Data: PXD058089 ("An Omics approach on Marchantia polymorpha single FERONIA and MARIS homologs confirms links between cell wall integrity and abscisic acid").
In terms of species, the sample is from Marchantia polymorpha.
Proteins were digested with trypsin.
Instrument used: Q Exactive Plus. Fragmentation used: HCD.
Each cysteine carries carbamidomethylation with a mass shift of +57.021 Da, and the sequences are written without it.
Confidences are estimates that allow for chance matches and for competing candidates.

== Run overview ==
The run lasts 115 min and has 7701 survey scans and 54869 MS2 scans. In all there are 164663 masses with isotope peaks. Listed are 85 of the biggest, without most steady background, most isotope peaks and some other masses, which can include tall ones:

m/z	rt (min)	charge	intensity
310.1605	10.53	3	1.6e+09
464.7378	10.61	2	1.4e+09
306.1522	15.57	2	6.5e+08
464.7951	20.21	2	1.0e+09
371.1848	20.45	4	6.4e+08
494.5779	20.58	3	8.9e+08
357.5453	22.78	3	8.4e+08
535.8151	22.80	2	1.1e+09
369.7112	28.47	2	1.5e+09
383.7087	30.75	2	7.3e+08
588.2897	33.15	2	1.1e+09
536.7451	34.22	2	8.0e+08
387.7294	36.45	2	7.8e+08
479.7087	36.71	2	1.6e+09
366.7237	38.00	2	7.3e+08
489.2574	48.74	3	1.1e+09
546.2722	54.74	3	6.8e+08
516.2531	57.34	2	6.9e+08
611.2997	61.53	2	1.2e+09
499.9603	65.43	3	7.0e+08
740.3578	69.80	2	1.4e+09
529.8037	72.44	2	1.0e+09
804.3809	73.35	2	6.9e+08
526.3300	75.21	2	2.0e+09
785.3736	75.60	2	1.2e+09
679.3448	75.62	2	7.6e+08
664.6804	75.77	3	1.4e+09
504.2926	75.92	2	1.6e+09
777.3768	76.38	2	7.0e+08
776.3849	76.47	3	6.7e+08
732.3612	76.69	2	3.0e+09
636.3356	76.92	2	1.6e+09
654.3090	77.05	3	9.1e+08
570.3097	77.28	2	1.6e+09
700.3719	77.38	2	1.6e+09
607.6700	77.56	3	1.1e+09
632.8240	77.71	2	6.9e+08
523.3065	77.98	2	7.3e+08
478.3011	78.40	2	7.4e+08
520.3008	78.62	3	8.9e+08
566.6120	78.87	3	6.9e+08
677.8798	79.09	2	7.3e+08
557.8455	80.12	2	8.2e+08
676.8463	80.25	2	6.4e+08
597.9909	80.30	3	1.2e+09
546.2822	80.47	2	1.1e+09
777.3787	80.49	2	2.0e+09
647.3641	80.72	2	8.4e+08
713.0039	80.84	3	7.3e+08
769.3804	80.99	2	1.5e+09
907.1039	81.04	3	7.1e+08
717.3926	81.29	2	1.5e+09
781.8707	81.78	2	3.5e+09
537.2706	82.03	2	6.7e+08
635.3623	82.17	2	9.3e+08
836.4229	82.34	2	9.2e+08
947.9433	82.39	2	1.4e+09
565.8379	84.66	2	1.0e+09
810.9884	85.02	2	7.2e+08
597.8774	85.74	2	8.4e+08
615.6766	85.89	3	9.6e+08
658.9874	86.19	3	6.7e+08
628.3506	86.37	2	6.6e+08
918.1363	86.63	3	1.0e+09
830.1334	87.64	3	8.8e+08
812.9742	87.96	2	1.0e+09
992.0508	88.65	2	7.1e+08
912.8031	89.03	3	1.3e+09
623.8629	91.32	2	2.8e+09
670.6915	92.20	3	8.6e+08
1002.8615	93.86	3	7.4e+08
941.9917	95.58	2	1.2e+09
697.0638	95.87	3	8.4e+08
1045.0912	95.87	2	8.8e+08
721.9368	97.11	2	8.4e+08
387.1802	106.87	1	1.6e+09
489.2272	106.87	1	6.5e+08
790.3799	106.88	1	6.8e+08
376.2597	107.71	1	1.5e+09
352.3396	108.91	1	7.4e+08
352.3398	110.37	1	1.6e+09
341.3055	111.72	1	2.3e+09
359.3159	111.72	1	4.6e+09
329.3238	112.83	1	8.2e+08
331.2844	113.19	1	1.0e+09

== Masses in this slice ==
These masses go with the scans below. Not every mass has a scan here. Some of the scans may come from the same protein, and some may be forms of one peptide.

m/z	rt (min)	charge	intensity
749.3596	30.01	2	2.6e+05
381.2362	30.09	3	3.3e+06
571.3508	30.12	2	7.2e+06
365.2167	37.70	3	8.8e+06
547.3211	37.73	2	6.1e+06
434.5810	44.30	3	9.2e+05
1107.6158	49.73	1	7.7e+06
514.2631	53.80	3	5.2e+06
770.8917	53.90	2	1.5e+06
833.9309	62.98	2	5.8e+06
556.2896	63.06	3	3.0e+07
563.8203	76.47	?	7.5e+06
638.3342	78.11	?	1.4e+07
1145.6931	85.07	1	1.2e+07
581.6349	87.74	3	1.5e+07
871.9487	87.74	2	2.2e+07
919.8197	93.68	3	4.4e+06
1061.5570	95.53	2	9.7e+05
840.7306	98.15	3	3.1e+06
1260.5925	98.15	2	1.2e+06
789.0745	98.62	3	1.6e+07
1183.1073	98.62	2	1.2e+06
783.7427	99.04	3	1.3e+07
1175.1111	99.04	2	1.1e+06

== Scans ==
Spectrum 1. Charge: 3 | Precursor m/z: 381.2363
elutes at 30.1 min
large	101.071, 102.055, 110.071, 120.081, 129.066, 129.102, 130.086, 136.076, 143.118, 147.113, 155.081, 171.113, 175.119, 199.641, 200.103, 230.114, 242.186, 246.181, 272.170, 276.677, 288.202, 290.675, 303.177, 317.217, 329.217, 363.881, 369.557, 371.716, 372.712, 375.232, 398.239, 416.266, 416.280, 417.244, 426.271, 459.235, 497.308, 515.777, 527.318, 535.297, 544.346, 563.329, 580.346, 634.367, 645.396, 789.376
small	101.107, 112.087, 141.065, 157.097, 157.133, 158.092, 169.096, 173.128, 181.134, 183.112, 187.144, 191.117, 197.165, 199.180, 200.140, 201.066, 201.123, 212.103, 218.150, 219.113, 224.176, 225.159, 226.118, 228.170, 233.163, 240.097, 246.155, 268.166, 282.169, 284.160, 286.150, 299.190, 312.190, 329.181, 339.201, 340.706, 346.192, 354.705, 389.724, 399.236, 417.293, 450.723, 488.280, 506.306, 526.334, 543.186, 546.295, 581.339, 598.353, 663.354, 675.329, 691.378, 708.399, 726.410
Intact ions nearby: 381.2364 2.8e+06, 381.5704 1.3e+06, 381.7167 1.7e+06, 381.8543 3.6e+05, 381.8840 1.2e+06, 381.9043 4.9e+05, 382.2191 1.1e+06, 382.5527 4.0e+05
Assignments: 147.113 [y1+], 246.181 [y2+], 317.217 [y3+], 416.280 [y4+], 544.346 [y5+], 645.396 [y6+], 242.186 [b2+], 329.217 [b3+], 426.271 [b4+], 497.308 [b5+], 598.353 [b6+], 726.410 [b7+], 129.102 [y1-H2O+], 130.086 [y1-NH3+], 228.170 [y2-H2O+], 527.318 [y5-NH3+], 398.239 [y8-H2O++], 224.176 [b2-H2O+], 225.159 [b2-NH3+], 312.190 [b3-NH3+], 580.346 [b6-H2O+], 290.675 [b6-H2O++], 708.399 [b7-H2O+], 354.705 [b7-H2O++], 101.107 [a1+], 375.232 [prec-H2O+++], 329.181 [internal-TQV], 101.071 [Q immonium]
Sequences that fit: {"KLSPATQVAVK": "99%"}

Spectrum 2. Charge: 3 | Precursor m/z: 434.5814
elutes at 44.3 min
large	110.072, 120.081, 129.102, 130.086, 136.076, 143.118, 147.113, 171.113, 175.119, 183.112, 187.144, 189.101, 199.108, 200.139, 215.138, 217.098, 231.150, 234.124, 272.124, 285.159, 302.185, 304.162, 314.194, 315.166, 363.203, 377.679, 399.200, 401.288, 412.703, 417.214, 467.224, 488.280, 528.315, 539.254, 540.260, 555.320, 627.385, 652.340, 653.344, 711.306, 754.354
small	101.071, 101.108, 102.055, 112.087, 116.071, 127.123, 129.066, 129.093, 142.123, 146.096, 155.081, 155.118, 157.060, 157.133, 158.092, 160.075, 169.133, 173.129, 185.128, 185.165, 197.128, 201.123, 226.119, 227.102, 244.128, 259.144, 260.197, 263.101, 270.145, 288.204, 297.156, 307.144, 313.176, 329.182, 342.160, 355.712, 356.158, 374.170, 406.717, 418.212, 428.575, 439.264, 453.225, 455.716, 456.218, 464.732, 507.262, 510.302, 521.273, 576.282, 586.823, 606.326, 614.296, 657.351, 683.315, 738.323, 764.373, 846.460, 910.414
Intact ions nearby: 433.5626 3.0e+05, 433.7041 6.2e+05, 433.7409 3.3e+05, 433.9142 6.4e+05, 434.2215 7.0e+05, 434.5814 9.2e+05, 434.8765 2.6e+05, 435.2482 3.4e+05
Assignments: 175.119 [y1+], 288.204 [y2+], 401.288 [y3+], 627.385 [y5+], 314.194 [y5++], 200.139 [b2+], 528.315 [b6+], 158.092 [y1-NH3+], 183.112 [b2-NH3+], 439.264 [b5-H2O+], 510.302 [b6-H2O+], 657.351 [b7-H2O+], 101.108 [a1+], 428.575 [prec-H2O+++], 102.055 [E immonium], 112.087 [R-NH3 immonium]
Sequences that fit: {"KAAVSAM[+15.9949]PELLR": "98%"}

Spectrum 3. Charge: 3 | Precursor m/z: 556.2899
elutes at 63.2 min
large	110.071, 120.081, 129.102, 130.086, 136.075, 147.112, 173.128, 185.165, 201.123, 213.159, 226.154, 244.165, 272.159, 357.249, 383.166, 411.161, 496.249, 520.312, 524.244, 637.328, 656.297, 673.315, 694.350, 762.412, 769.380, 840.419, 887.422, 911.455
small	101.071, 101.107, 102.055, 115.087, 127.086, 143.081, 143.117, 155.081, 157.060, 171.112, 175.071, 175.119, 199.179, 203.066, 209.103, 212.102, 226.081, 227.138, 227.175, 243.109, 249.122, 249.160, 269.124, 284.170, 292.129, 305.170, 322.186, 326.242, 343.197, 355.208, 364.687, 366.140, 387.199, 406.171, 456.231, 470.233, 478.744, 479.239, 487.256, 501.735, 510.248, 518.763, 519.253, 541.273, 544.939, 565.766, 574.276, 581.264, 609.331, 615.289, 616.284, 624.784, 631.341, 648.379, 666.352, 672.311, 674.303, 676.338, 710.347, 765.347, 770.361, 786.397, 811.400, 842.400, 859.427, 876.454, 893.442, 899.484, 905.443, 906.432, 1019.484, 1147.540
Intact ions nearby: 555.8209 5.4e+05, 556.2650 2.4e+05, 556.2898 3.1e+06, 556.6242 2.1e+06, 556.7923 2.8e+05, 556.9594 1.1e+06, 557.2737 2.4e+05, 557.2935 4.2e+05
Assignments: 147.112 [y1+], 244.165 [y2+], 357.249 [y3+], 520.312 [y4+], 762.412 [y6+], 876.454 [y7+], 487.256 [y8++], 203.066 [b2+], 411.161 [b4+], 524.244 [b5+], 637.328 [b6+], 694.350 [b7+], 905.443 [b9+], 1019.484 [b10+], 510.248 [b10++], 1147.540 [b11+], 574.276 [b11++], 129.102 [y1-H2O+], 130.086 [y1-NH3+], 226.154 [y2-H2O+], 227.138 [y2-NH3+], 631.341 [y5-NH3+], 859.427 [y7-NH3+], 478.744 [y8-NH3++], 676.338 [b7-H2O+], 387.199 [b8-H2O++], 501.735 [b10-NH3++], 565.766 [b11-NH3++], 175.071 [a2+], 383.166 [a4+], 496.249 [a5+], 609.331 [a6+], 666.352 [a7+], 127.086 [internal-GP-CO], 143.117 [internal-LG-CO], 155.081 [internal-GP], 171.112 [internal-LG], 199.179 [internal-LL-CO], 209.103 [internal-AH], 212.102 [internal-PN], 227.175 [internal-LL], 243.109 [internal-NQ], 269.124 [internal-GPN], 292.129 [internal-QY], 322.186 [internal-AHL], 406.171 [internal-NQY], 519.253 [internal-NQYL], 101.071 [Q immonium], 101.107 [K immonium], 110.071 [H immonium], 136.075 [Y immonium]
Sequences that fit: {"SDAHLLGPNNQYLPK": "99%"}

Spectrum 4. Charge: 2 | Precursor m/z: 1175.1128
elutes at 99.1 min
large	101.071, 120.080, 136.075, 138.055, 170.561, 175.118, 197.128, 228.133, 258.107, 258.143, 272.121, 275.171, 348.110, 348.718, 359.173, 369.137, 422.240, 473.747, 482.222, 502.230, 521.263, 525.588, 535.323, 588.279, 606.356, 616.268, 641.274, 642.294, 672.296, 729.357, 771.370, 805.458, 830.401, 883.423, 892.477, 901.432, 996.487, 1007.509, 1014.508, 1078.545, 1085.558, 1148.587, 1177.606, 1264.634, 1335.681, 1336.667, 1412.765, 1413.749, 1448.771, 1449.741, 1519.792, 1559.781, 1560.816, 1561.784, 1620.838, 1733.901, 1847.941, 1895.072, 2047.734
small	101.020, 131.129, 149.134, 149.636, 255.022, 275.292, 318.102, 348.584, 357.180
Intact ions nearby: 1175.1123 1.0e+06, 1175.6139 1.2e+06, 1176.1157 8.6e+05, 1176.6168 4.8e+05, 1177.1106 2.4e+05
Assignments: 275.171 [y2+], 422.240 [y3+], 535.323 [y4+], 606.356 [y5+], 805.458 [y7+], 892.477 [y8+], 1007.509 [y9+], 1078.545 [y10+], 1177.606 [y11+], 1264.634 [y12+], 1335.681 [y13+], 1448.771 [y14+], 1519.792 [y15+], 1620.838 [y16+], 1733.901 [y17+], 359.173 [b3+], 616.268 [b6+], 729.357 [b7+], 830.401 [b8+], 901.432 [b9+], 1014.508 [b10+], 1085.558 [b11+], 258.143 [y2-NH3+], 883.423 [b9-H2O+], 588.279 [a6+], 228.133 [internal-VQ], 258.107 [internal-QE], 101.071 [Q immonium], 120.080 [F immonium]
Sequences that fit: {"MVQEGALTALASVADSAQALFQK": "99%"}

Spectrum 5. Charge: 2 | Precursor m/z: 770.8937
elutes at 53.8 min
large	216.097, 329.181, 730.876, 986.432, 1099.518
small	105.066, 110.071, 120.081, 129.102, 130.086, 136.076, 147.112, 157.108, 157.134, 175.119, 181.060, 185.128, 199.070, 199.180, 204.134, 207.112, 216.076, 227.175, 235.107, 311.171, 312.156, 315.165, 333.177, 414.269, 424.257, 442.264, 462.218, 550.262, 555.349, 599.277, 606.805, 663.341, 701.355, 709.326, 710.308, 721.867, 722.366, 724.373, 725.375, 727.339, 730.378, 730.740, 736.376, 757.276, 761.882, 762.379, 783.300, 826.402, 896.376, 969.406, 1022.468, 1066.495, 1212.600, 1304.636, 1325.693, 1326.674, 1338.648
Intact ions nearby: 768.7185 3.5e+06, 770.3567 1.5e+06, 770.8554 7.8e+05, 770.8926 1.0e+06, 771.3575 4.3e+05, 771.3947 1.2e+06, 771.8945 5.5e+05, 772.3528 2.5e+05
Assignments: 147.112 [y1+], 204.134 [y2+], 333.177 [y3+], 462.218 [y4+], 599.277 [y5+], 727.339 [y6+], 826.402 [y7+], 986.432 [y8+], 1099.518 [y9+], 550.262 [y9++], 1212.600 [y10+], 606.805 [y10++], 1325.693 [y11+], 663.341 [y11++], 216.097 [b2+], 329.181 [b3+], 442.264 [b4+], 555.349 [b5+], 129.102 [y1-H2O+], 130.086 [y1-NH3+], 315.165 [y3-H2O+], 709.326 [y6-H2O+], 710.308 [y6-NH3+], 969.406 [y8-NH3+], 199.070 [b2-NH3+], 311.171 [b3-H2O+], 312.156 [b3-NH3+], 424.257 [b4-H2O+], 414.269 [a4+], 761.882 [prec-H2O++], 762.379 [prec-NH3++], 199.180 [internal-LL-CO], 227.175 [internal-LL], 110.071 [H immonium]
Sequences that fit: {"SQLLLCVQHEEGK": "99%"}

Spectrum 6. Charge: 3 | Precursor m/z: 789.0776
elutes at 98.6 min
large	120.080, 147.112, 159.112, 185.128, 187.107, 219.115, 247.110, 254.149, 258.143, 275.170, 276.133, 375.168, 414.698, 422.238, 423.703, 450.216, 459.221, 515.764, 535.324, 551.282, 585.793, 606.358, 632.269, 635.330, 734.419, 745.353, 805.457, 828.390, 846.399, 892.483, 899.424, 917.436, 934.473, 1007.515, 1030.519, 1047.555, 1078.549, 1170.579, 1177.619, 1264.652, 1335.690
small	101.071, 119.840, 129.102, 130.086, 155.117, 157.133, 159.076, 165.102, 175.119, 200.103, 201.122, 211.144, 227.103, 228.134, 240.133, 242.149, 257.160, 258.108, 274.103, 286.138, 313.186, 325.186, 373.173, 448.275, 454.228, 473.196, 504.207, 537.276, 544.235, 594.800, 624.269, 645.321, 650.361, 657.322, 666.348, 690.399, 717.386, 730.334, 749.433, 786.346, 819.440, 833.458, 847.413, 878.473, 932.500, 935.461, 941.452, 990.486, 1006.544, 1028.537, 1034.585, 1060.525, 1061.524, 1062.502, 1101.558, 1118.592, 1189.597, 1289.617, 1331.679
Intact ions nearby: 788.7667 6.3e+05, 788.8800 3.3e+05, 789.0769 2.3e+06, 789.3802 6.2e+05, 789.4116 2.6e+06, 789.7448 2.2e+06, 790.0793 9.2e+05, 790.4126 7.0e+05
Relative to scan 4, the neutral mass is about 16.00 Da heavier. Recurring here: scan 4's y5+, y7+, y8+, y9+, y10+, y11+, y12+ and y13+. Moved by the same mass: scan 4's b3+ to 375.168, b6+ to 632.269, b7+ to 745.353, b8+ to 846.399, b9+ to 917.436.
Assignments: 147.112 [y1+], 275.170 [y2+], 422.238 [y3+], 535.324 [y4+], 606.358 [y5+], 734.419 [y6+], 805.457 [y7+], 892.483 [y8+], 1007.515 [y9+], 1078.549 [y10+], 1177.619 [y11+], 1264.652 [y12+], 1335.690 [y13+], 247.110 [b2+], 375.168 [b3+], 504.207 [b4+], 632.269 [b6+], 745.353 [b7+], 846.399 [b8+], 917.436 [b9+], 1030.519 [b10+], 1101.558 [b11+], 129.102 [y1-H2O+], 130.086 [y1-NH3+], 257.160 [y2-H2O+], 258.143 [y2-NH3+], 717.386 [y6-NH3+], 990.486 [y9-NH3+], 1061.524 [y10-NH3+], 828.390 [b8-H2O+], 899.424 [b9-H2O+], 1170.579 [b12-H2O+], 219.115 [a2+], 157.133 [internal-AL-CO], 159.076 [internal-AS], 159.112 [internal-SV-CO], 185.128 [internal-AL], 187.107 [internal-SV], 200.103 [internal-AQ], 228.134 [internal-VQ], 258.108 [internal-QE], 274.103 [internal-ADS], 276.133 [internal-FQ], 286.138 [internal-VAD], 373.173 [internal-SVAD], 101.071 [Q immonium], 120.080 [F immonium]
Sequences that fit: {"M[+15.9949]VQEGALTALASVADSAQALFQK": "99%"}
Another precursor seems to contribute: LQAWSDEDLNAALDELESTLK, 3+, precursor 787.72. Ions: 242.149 [b2+], 313.186 [b3+], 448.275 [y4+], 690.399 [y6+], 819.440 [y7+], 934.473 [y8+], 1047.555 [y9+], 1118.592 [y10+]

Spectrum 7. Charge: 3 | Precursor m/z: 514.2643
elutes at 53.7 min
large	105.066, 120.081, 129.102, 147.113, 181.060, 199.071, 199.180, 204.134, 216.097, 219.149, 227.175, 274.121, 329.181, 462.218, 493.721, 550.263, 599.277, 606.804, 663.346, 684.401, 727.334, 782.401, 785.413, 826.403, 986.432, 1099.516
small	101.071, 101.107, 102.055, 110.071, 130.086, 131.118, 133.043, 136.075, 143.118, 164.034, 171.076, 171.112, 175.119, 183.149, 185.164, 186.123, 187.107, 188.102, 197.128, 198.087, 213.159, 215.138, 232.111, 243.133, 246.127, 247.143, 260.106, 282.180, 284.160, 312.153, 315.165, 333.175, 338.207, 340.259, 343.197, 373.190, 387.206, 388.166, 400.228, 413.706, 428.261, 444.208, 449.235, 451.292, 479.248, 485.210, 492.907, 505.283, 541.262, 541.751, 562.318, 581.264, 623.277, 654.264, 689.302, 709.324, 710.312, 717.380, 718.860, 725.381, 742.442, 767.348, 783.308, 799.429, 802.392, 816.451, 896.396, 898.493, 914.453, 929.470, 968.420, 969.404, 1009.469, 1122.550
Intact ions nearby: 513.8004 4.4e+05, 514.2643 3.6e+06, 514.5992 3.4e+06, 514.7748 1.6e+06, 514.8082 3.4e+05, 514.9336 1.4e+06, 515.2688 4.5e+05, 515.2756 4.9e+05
Same neutral mass as scan 5, in a different charge state and at about the same time. Shared peaks include that scan's y5+, y6+, y7+, y8+, y9+, y9++, y10++ and y11++.
Assignments: 147.113 [y1+], 204.134 [y2+], 333.175 [y3+], 462.218 [y4+], 599.277 [y5+], 727.334 [y6+], 826.403 [y7+], 413.706 [y7++], 986.432 [y8+], 493.721 [y8++], 1099.516 [y9+], 550.263 [y9++], 606.804 [y10++], 663.346 [y11++], 216.097 [b2+], 329.181 [b3+], 129.102 [y1-H2O+], 130.086 [y1-NH3+], 186.123 [y2-H2O+], 187.107 [y2-NH3+], 315.165 [y3-H2O+], 444.208 [y4-H2O+], 581.264 [y5-H2O+], 709.324 [y6-H2O+], 710.312 [y6-NH3+], 968.420 [y8-H2O+], 969.404 [y8-NH3+], 485.210 [y8-NH3++], 541.262 [y9-H2O++], 541.751 [y9-NH3++], 718.860 [y12-NH3++], 198.087 [b2-H2O+], 199.071 [b2-NH3+], 312.153 [b3-NH3+], 188.102 [a2+], 199.180 [internal-LL-CO], 227.175 [internal-LL], 232.111 [internal-CV-CO], 246.127 [internal-LC-CO], 260.106 [internal-CV], 274.121 [internal-LC], 340.259 [internal-LLL], 373.190 [internal-LCV], 387.206 [internal-LLC], 388.166 [internal-CVQ], 101.071 [Q immonium], 101.107 [K immonium], 102.055 [E immonium], 110.071 [H immonium], 133.043 [C(cam) immonium]
Sequences that fit: {"SQLLLCVQHEEGK": "99%"}
Another precursor seems to contribute: KVDPLDAIR, 2+, precursor 513.80. Ions: 175.119 [y1+], 343.197 [b3+], 684.401 [y6+], 799.429 [y7+], 898.493 [y8+]

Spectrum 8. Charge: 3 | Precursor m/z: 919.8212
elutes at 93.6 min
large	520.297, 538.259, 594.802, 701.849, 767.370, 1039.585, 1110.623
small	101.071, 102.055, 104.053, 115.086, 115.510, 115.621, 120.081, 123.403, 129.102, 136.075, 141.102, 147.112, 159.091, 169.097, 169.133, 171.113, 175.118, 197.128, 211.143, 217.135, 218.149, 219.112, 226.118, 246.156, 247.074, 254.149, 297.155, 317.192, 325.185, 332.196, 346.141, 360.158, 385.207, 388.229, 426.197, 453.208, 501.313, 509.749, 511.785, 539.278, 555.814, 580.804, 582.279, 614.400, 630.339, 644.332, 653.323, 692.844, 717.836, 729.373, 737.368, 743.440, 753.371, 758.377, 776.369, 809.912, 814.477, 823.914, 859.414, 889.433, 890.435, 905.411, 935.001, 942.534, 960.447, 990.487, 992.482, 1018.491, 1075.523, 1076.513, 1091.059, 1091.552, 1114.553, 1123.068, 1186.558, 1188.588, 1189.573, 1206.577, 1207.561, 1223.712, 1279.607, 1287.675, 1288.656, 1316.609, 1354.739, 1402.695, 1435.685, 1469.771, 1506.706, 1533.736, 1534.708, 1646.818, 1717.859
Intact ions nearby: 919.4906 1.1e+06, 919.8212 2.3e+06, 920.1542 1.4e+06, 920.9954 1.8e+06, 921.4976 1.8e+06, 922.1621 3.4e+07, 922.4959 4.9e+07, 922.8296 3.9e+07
Assignments: 175.118 [y1+], 246.156 [y2+], 317.192 [y3+], 388.229 [y4+], 501.313 [y5+], 614.400 [y6+], 743.440 [y7+], 814.477 [y8+], 942.534 [y9+], 1039.585 [y10+], 520.297 [y10++], 1110.623 [y11+], 555.814 [y11++], 1223.712 [y12+], 1354.739 [y13+], 1469.771 [y14+], 197.128 [b2+], 254.149 [b3+], 325.185 [b4+], 582.279 [b6+], 776.369 [b8+], 905.411 [b9+], 453.208 [b9++], 1018.491 [b10+], 509.749 [b10++], 1075.523 [b11+], 538.259 [b11++], 1188.588 [b12+], 594.802 [b12++], 1287.675 [b13+], 644.332 [b13++], 1402.695 [b14+], 701.849 [b14++], 1533.736 [b15+], 767.370 [b15++], 1646.818 [b16+], 823.914 [b16++], 1717.859 [b17+], 511.785 [y10-NH3++], 692.844 [b14-H2O++], 169.133 [a2+], 141.102 [internal-AP-CO], 169.097 [internal-AP], 171.113 [internal-LG], 226.118 [internal-PQ], 247.074 [internal-DM], 297.155 [internal-APQ], 346.141 [internal-VDM], 360.158 [internal-DMI], 385.207 [internal-GLVD], 426.197 [internal-PQAE], 539.278 [internal-PQAEL], 101.071 [Q immonium], 102.055 [E immonium], 104.053 [M immonium]
Sequences that fit: {"PVGAQEGHELGLVDMIAPQAELLAAAR isolated at M+1": "90%"}

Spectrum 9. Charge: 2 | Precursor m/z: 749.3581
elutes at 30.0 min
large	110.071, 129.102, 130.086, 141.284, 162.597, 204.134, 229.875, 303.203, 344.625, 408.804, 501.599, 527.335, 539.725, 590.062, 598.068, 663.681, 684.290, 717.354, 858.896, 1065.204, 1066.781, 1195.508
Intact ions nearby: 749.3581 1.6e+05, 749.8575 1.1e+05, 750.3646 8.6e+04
Assignments: 204.134 [y2+], 303.203 [y3+], 1195.508 [b11+], 129.102 [y1-H2O+], 130.086 [y1-NH3+]
Sequences that fit: {"SMECISLVGM[+15.9949]AVGK": "35%", "SM[+15.9949]ECISLVGMAVGK": "25%", "something else": "40%"}

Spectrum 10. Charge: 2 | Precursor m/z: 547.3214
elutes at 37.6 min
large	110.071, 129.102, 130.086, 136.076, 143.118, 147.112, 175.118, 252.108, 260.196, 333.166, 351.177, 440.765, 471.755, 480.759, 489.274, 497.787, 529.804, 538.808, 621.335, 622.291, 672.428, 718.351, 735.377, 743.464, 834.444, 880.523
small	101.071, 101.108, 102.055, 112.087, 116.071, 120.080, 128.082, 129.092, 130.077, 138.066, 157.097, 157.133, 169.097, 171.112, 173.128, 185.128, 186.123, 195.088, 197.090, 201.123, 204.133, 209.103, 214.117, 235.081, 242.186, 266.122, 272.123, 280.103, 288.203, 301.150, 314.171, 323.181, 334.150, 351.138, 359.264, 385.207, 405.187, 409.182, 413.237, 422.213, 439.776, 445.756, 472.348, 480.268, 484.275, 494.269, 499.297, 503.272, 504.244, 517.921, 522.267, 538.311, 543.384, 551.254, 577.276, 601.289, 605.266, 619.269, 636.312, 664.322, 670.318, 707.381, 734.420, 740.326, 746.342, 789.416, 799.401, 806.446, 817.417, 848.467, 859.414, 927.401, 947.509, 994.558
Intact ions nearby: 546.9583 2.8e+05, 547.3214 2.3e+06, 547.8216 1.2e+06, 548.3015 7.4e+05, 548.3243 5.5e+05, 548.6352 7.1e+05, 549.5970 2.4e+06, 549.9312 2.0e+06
Assignments: 147.112 [y1+], 260.196 [y2+], 359.264 [y3+], 472.348 [y4+], 543.384 [y5+], 672.428 [y6+], 743.464 [y7+], 880.523 [y8+], 440.765 [y8++], 994.558 [y9+], 497.787 [y9++], 214.117 [b2+], 351.177 [b3+], 422.213 [b4+], 551.254 [b5+], 622.291 [b6+], 735.377 [b7+], 834.444 [b8+], 129.102 [y1-H2O+], 130.086 [y1-NH3+], 242.186 [y2-H2O+], 489.274 [y9-NH3++], 197.090 [b2-NH3+], 333.166 [b3-H2O+], 334.150 [b3-NH3+], 405.187 [b4-NH3+], 605.266 [b6-NH3+], 718.351 [b7-NH3+], 817.417 [b8-NH3+], 186.123 [a2+], 323.181 [a3+], 707.381 [a7+], 806.446 [a8+], 538.311 [prec-H2O++], 538.808 [prec-NH3++], 157.133 [internal-AL-CO], 185.128 [internal-AL], 209.103 [internal-HA], 252.108 [internal-NH], 272.123 [internal-AEA], 314.171 [internal-EAL], 385.207 [internal-AEAL], 409.182 [internal-HAEA], 413.237 [internal-EALV], 101.108 [K immonium], 102.055 [E immonium], 110.071 [H immonium]
Sequences that fit: {"VNHAEALVLK": "99%"}

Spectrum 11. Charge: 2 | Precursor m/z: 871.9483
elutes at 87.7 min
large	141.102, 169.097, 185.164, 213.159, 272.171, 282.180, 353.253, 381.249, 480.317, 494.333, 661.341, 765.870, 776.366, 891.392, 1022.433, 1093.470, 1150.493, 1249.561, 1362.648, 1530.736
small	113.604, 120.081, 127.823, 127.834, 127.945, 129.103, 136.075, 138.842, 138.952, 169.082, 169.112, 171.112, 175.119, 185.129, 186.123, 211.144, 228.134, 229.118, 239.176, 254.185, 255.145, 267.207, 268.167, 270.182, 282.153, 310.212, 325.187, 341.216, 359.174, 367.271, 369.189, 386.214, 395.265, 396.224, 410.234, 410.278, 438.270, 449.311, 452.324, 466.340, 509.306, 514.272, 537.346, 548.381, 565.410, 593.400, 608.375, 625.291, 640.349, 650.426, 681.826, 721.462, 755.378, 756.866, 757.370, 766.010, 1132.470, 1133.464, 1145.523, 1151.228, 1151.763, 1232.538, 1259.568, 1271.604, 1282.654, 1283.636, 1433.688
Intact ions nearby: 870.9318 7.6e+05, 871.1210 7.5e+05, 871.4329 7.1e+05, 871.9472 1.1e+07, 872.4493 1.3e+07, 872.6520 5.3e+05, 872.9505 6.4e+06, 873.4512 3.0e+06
Assignments: 175.119 [y1+], 272.171 [y2+], 386.214 [y3+], 514.272 [y4+], 661.341 [y5+], 776.366 [y6+], 891.392 [y7+], 1022.433 [y8+], 1093.470 [y9+], 1150.493 [y10+], 1249.561 [y11+], 1362.648 [y12+], 681.826 [y12++], 1433.688 [y13+], 1530.736 [y14+], 765.870 [y14++], 213.159 [b2+], 310.212 [b3+], 381.249 [b4+], 494.333 [b5+], 593.400 [b6+], 650.426 [b7+], 721.462 [b8+], 255.145 [y2-NH3+], 369.189 [y3-NH3+], 1133.464 [y10-NH3+], 1232.538 [y11-NH3+], 756.866 [y14-H2O++], 185.164 [a2+], 353.253 [a4+], 466.340 [a5+], 565.410 [a6+], 141.102 [internal-PA-CO], 169.097 [internal-PA], 185.129 [internal-AL], 211.144 [internal-LP], 228.134 [internal-VGA], 270.182 [internal-LVG], 282.180 [internal-LPA], 341.216 [internal-ALVG], 359.174 [internal-VGAM], 395.265 [internal-LPAL], 438.270 [internal-PALVG], 509.306 [internal-PALVGA], 120.081 [F immonium], 757.370 [y14-H2O++ iso1]
Sequences that fit: {"VLPALVGAMDDFQNPR": "99%"}

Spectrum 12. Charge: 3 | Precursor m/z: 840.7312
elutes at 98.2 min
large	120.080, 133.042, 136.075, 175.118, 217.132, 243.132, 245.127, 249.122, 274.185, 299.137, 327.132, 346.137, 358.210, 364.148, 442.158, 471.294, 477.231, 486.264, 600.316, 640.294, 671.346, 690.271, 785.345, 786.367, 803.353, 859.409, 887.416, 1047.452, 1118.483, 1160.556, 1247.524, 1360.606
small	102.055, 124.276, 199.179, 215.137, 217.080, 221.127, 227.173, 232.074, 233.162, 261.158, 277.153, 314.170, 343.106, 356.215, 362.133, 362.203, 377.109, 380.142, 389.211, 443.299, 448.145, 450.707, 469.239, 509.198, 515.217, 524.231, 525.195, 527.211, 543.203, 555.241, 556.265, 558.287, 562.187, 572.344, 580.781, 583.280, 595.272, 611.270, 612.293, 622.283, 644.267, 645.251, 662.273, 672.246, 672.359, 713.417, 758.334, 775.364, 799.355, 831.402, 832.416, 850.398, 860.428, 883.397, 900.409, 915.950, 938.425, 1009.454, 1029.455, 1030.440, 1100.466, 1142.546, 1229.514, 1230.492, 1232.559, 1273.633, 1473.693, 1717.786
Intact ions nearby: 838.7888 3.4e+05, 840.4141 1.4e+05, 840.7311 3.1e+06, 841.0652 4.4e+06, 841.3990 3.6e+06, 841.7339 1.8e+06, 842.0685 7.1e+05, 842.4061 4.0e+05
Assignments: 175.118 [y1+], 274.185 [y2+], 389.211 [y3+], 486.264 [y4+], 671.346 [y6+], 786.367 [y7+], 887.416 [y8+], 1047.452 [y9+], 524.231 [y9++], 1118.483 [y10+], 1247.524 [y11+], 1360.606 [y12+], 1473.693 [y13+], 859.409 [y15++], 915.950 [y16++], 327.132 [b2+], 442.158 [b3+], 543.203 [b4+], 690.271 [b5+], 803.353 [b6+], 900.409 [b7+], 1160.556 [b9+], 1273.633 [b10+], 469.239 [y4-NH3+], 583.280 [y5-NH3+], 515.217 [y9-H2O++], 1100.466 [y10-H2O+], 1229.514 [y11-H2O+], 1230.492 [y11-NH3+], 850.398 [y15-H2O++], 525.195 [b4-H2O+], 785.345 [b6-H2O+], 1029.455 [b8-H2O+], 1142.546 [b9-H2O+], 299.137 [a2+], 662.273 [a5+], 775.364 [a6+], 199.179 [internal-LL-CO], 215.137 [internal-LE-CO], 217.080 [internal-DT], 217.132 [internal-PF-CO], 221.127 [internal-TF-CO], 227.173 [internal-LL], 232.074 [internal-AC], 233.162 [internal-FL-CO], 243.132 [internal-LE], 245.127 [internal-PF], 249.122 [internal-TF], 261.158 [internal-FL], 314.170 [internal-LEA], 346.137 [internal-DTF-H2O], 356.215 [internal-LLE], 358.210 [internal-FLP], 362.133 [internal-YDT-H2O], 362.203 [internal-TFL], 364.148 [internal-DTF], 377.109 [internal-CTD], 380.142 [internal-YDT], 448.145 [internal-ACTD], 471.294 [internal-LPFL], 477.231 [internal-DTFL], 527.211 [internal-YDTF], 102.055 [E immonium], 120.080 [F immonium], 133.042 [C(cam) immonium], 136.075 [Y immonium]
Sequences that fit: {"YYDTFLPFLLEACTDANPDVR": "99%"}

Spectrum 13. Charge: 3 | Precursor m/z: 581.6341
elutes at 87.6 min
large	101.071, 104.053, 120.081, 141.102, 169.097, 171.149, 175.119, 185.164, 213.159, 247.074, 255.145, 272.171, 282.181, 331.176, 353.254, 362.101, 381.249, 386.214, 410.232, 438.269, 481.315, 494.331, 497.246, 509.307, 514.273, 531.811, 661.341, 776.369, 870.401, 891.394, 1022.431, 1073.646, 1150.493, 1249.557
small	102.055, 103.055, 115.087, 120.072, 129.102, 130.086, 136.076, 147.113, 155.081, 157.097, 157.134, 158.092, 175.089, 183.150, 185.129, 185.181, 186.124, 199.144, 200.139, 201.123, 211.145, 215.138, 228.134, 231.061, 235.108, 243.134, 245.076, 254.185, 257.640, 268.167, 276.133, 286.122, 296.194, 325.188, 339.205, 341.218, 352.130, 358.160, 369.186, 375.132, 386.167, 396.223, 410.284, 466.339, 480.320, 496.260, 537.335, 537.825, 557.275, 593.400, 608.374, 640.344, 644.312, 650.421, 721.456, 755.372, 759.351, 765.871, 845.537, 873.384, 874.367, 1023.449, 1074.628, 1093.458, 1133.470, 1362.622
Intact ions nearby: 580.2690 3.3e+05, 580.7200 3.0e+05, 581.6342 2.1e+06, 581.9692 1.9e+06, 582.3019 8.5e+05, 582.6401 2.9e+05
The same neutral mass as scan 11, at another charge and at about the same time. Shared peaks include that scan's y5+, y6+, y7+, y8+, y9+, y10+, y11+ and y14++.
Assignments: 175.119 [y1+], 272.171 [y2+], 386.214 [y3+], 514.273 [y4+], 257.640 [y4++], 661.341 [y5+], 331.176 [y5++], 776.369 [y6+], 891.394 [y7+], 1022.431 [y8+], 1093.458 [y9+], 1150.493 [y10+], 1249.557 [y11+], 765.871 [y14++], 213.159 [b2+], 381.249 [b4+], 494.331 [b5+], 593.400 [b6+], 650.421 [b7+], 721.456 [b8+], 158.092 [y1-NH3+], 255.145 [y2-NH3+], 369.186 [y3-NH3+], 496.260 [y4-H2O+], 497.246 [y4-NH3+], 644.312 [y5-NH3+], 873.384 [y7-H2O+], 874.367 [y7-NH3+], 1133.470 [y10-NH3+], 185.164 [a2+], 353.254 [a4+], 466.339 [a5+], 129.102 [internal-VG-CO], 141.102 [internal-PA-CO], 157.097 [internal-VG], 157.134 [internal-AL-CO], 169.097 [internal-PA], 183.150 [internal-LP-CO], 185.129 [internal-AL], 211.145 [internal-LP], 228.134 [internal-VGA], 231.061 [internal-DD], 247.074 [internal-MD], 276.133 [internal-FQ], 282.181 [internal-LPA], 341.218 [internal-ALVG], 362.101 [internal-MDD], 375.132 [internal-GAMD], 438.269 [internal-PALVG], 509.307 [internal-PALVGA], 101.071 [Q immonium], 104.053 [M immonium], 120.081 [F immonium]
Sequences that fit: {"VLPALVGAMDDFQNPR": "99%"}

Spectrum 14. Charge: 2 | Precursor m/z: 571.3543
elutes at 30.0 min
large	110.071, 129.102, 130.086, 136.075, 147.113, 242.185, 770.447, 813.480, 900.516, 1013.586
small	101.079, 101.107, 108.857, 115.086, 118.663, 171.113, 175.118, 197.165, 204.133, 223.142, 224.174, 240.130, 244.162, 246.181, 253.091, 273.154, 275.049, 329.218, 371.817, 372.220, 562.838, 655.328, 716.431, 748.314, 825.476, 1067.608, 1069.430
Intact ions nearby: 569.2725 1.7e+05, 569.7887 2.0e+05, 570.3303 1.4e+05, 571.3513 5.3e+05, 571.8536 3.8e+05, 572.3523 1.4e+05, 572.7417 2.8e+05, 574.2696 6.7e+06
Same neutral mass as scan 1, at another charge and at about the same time. The peaks in common include scan 1's b2+, b3+, y1+ and y2+.
Assignments: 147.113 [y1+], 246.181 [y2+], 716.431 [y7+], 813.480 [y8+], 900.516 [y9+], 1013.586 [y10+], 242.185 [b2+], 329.218 [b3+], 825.476 [b8+], 129.102 [y1-H2O+], 130.086 [y1-NH3+], 224.174 [b2-H2O+], 101.107 [a1+], 562.838 [prec-NH3++]
Sequences that fit: {"KLSPATQVAVK": "90%"}

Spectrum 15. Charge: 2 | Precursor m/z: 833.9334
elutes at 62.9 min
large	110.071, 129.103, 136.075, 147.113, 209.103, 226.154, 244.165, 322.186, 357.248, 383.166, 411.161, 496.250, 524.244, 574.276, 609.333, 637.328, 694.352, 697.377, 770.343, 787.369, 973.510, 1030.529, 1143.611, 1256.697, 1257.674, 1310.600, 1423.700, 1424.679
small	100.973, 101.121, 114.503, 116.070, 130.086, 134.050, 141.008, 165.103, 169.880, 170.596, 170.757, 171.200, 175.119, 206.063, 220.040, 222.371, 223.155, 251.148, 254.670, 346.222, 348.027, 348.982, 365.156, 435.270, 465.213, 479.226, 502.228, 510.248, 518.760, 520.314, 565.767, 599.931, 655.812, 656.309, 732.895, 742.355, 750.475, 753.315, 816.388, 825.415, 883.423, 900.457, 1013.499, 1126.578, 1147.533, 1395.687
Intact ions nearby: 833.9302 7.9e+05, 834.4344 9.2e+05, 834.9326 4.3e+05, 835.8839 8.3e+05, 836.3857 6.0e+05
Same neutral mass as scan 3, at another charge and at about the same time. The peaks in common include scan 3's b6+, b7+, b10++, b11++, y1+, y2+, y3+ and y4+.
Assignments: 147.113 [y1+], 244.165 [y2+], 357.248 [y3+], 520.314 [y4+], 973.510 [y8+], 1030.529 [y9+], 1143.611 [y10+], 1256.697 [y11+], 697.377 [y12++], 732.895 [y13++], 411.161 [b4+], 524.244 [b5+], 637.328 [b6+], 694.352 [b7+], 510.248 [b10++], 574.276 [b11++], 1310.600 [b12+], 655.812 [b12++], 1423.700 [b13+], 129.103 [y1-H2O+], 130.086 [y1-NH3+], 226.154 [y2-H2O+], 1013.499 [y9-NH3+], 1126.578 [y10-NH3+], 565.767 [b11-NH3++], 383.166 [a4+], 496.250 [a5+], 609.333 [a6+], 825.415 [prec-NH3++], 209.103 [internal-AH], 223.155 [internal-HL-CO], 251.148 [internal-HL], 322.186 [internal-AHL], 435.270 [internal-AHLL], 110.071 [H immonium], 136.075 [Y immonium], 656.309 [b12++ iso1]
Sequences that fit: {"SDAHLLGPNNQYLPK": "99%"}

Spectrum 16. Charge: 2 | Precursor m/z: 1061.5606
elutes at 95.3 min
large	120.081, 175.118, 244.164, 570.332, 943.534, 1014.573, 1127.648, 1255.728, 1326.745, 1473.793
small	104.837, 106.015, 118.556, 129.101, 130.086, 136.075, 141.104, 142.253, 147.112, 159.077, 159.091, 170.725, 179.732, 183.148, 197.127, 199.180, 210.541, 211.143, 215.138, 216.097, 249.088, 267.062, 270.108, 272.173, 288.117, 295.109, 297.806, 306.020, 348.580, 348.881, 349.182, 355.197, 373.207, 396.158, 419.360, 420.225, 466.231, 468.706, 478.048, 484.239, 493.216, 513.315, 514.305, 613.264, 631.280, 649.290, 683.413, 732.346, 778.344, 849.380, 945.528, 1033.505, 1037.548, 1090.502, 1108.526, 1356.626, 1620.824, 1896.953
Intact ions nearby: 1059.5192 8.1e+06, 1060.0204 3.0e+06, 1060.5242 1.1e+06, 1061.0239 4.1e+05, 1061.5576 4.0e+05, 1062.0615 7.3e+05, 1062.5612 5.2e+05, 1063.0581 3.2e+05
Assignments: 175.118 [y1+], 513.315 [y4+], 570.332 [y5+], 683.413 [y6+], 943.534 [y8+], 1014.573 [y9+], 1127.648 [y10+], 1255.728 [y11+], 1326.745 [y12+], 1473.793 [y13+], 1620.824 [y14+], 288.117 [b3+], 649.290 [b6+], 1108.526 [b10+], 270.108 [b3-H2O+], 484.239 [b5-H2O+], 631.280 [b6-H2O+], 732.346 [b7-CH4SO+], 778.344 [b7-H2O+], 849.380 [b8-H2O+], 1090.502 [b10-H2O+], 159.077 [internal-SA], 197.127 [internal-LT-H2O], 215.138 [internal-LT], 249.088 [internal-TM[+15.9949]], 295.109 [internal-M[+15.9949]F], 373.207 [internal-SALT], 396.158 [internal-TM[+15.9949]F], 120.081 [F immonium], 136.075 [Y immonium]
Sequences that fit: {"ESALTM[+15.9949]FAQLAPYIGPQLR": "90%"}

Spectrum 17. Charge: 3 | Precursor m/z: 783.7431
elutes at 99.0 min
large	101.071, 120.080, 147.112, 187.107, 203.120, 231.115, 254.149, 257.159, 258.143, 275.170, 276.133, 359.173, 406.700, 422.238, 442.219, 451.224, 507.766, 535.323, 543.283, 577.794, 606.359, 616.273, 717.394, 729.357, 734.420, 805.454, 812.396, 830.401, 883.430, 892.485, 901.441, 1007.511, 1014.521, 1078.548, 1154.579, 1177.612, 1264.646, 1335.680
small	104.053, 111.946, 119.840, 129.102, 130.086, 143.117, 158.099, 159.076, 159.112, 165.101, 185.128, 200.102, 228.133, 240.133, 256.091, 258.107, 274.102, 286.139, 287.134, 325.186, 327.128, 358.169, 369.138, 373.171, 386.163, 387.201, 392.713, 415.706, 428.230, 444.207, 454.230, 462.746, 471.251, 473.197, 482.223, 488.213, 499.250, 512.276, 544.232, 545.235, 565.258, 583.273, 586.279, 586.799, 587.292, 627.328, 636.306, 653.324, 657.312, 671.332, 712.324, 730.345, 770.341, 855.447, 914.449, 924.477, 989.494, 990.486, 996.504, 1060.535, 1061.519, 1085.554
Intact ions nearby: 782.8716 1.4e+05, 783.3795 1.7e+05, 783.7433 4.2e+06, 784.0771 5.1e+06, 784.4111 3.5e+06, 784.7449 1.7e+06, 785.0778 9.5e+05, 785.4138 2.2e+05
Same neutral mass as scan 4, in a different charge state and at about the same time. The peaks in common include that scan's y5+, y7+, y8+, y9+, y10+, y11+, y12+ and y13+.
Assignments: 147.112 [y1+], 275.170 [y2+], 422.238 [y3+], 535.323 [y4+], 606.359 [y5+], 734.420 [y6+], 805.454 [y7+], 892.485 [y8+], 1007.511 [y9+], 1078.548 [y10+], 1177.612 [y11+], 1264.646 [y12+], 1335.680 [y13+], 231.115 [b2+], 359.173 [b3+], 488.213 [b4+], 545.235 [b5+], 616.273 [b6+], 729.357 [b7+], 830.401 [b8+], 901.441 [b9+], 1014.521 [b10+], 1085.554 [b11+], 129.102 [y1-H2O+], 130.086 [y1-NH3+], 257.159 [y2-H2O+], 258.143 [y2-NH3+], 717.394 [y6-NH3+], 989.494 [y9-H2O+], 990.486 [y9-NH3+], 1060.535 [y10-H2O+], 1061.519 [y10-NH3+], 712.324 [b7-NH3+], 812.396 [b8-H2O+], 883.430 [b9-H2O+], 996.504 [b10-H2O+], 1154.579 [b12-H2O+], 203.120 [a2+], 159.076 [internal-AS], 159.112 [internal-SV-CO], 185.128 [internal-AL], 187.107 [internal-SV], 200.102 [internal-AQ], 228.133 [internal-VQ], 256.091 [internal-ADS-H2O], 258.107 [internal-QE], 274.102 [internal-ADS], 276.133 [internal-FQ], 286.139 [internal-VAD], 287.134 [internal-SAQ], 358.169 [internal-SAQA], 373.171 [internal-SVAD], 386.163 [internal-QEGA], 101.071 [Q immonium], 104.053 [M immonium], 120.080 [F immonium]
Sequences that fit: {"MVQEGALTALASVADSAQALFQK": "99%"}

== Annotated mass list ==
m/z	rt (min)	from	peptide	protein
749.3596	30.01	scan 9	SMECISLVGM[+15.9949]AVGK (only a guess)	TOG domain-containing protein (A0A176W1X6), if the peptide is right
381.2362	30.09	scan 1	KLSPATQVAVK	TOG domain-containing protein (A0A176W1X6)
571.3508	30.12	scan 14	KLSPATQVAVK	TOG domain-containing protein (A0A176W1X6)
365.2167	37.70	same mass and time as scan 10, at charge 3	VNHAEALVLK	TOG domain-containing protein (A0A176W1X6)
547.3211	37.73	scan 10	VNHAEALVLK	TOG domain-containing protein (A0A176W1X6)
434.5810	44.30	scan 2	KAAVSAM[+15.9949]PELLR	TOG domain-containing protein (A0A176W1X6)
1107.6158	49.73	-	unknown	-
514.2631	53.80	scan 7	SQLLLCVQHEEGK	TOG domain-containing protein (A0A176W1X6)
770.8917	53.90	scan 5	SQLLLCVQHEEGK	TOG domain-containing protein (A0A176W1X6)
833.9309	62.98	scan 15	SDAHLLGPNNQYLPK	TOG domain-containing protein (A0A176W1X6)
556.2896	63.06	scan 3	SDAHLLGPNNQYLPK	TOG domain-containing protein (A0A176W1X6)
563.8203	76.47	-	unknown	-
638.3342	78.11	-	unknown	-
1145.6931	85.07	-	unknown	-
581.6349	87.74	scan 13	VLPALVGAMDDFQNPR	TOG domain-containing protein (A0A176W1X6)
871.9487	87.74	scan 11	VLPALVGAMDDFQNPR	TOG domain-containing protein (A0A176W1X6)
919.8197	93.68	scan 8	PVGAQEGHELGLVDMIAPQAELLAAAR isolated at M+1	Uncharacterized protein (A0A176VXP9)
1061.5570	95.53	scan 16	ESALTM[+15.9949]FAQLAPYIGPQLR	TOG domain-containing protein (A0A176W1X6)
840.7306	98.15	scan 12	YYDTFLPFLLEACTDANPDVR	TOG domain-containing protein (A0A176W1X6)
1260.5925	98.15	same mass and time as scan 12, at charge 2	YYDTFLPFLLEACTDANPDVR	TOG domain-containing protein (A0A176W1X6)
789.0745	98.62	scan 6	M[+15.9949]VQEGALTALASVADSAQALFQK	TOG domain-containing protein (A0A176W1X6)
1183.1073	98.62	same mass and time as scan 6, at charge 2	M[+15.9949]VQEGALTALASVADSAQALFQK	TOG domain-containing protein (A0A176W1X6)
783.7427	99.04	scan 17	MVQEGALTALASVADSAQALFQK	TOG domain-containing protein (A0A176W1X6)
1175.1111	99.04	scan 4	MVQEGALTALASVADSAQALFQK	TOG domain-containing protein (A0A176W1X6)

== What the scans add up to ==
- Scans 1, 2, 3, 4, 5, 6, 7, 10, 11, 12, 13, 14, 15, 16 and 17: 9 peptides of TOG domain-containing protein (AXG93_1440s1130, A0A176W1X6). These scans cover residues 52-61, 96-119, 162-180, 462-477, 519-541, 732-743, 921-941 and 1042-1056 of its 1120 residues. Scan 9 may belong here too.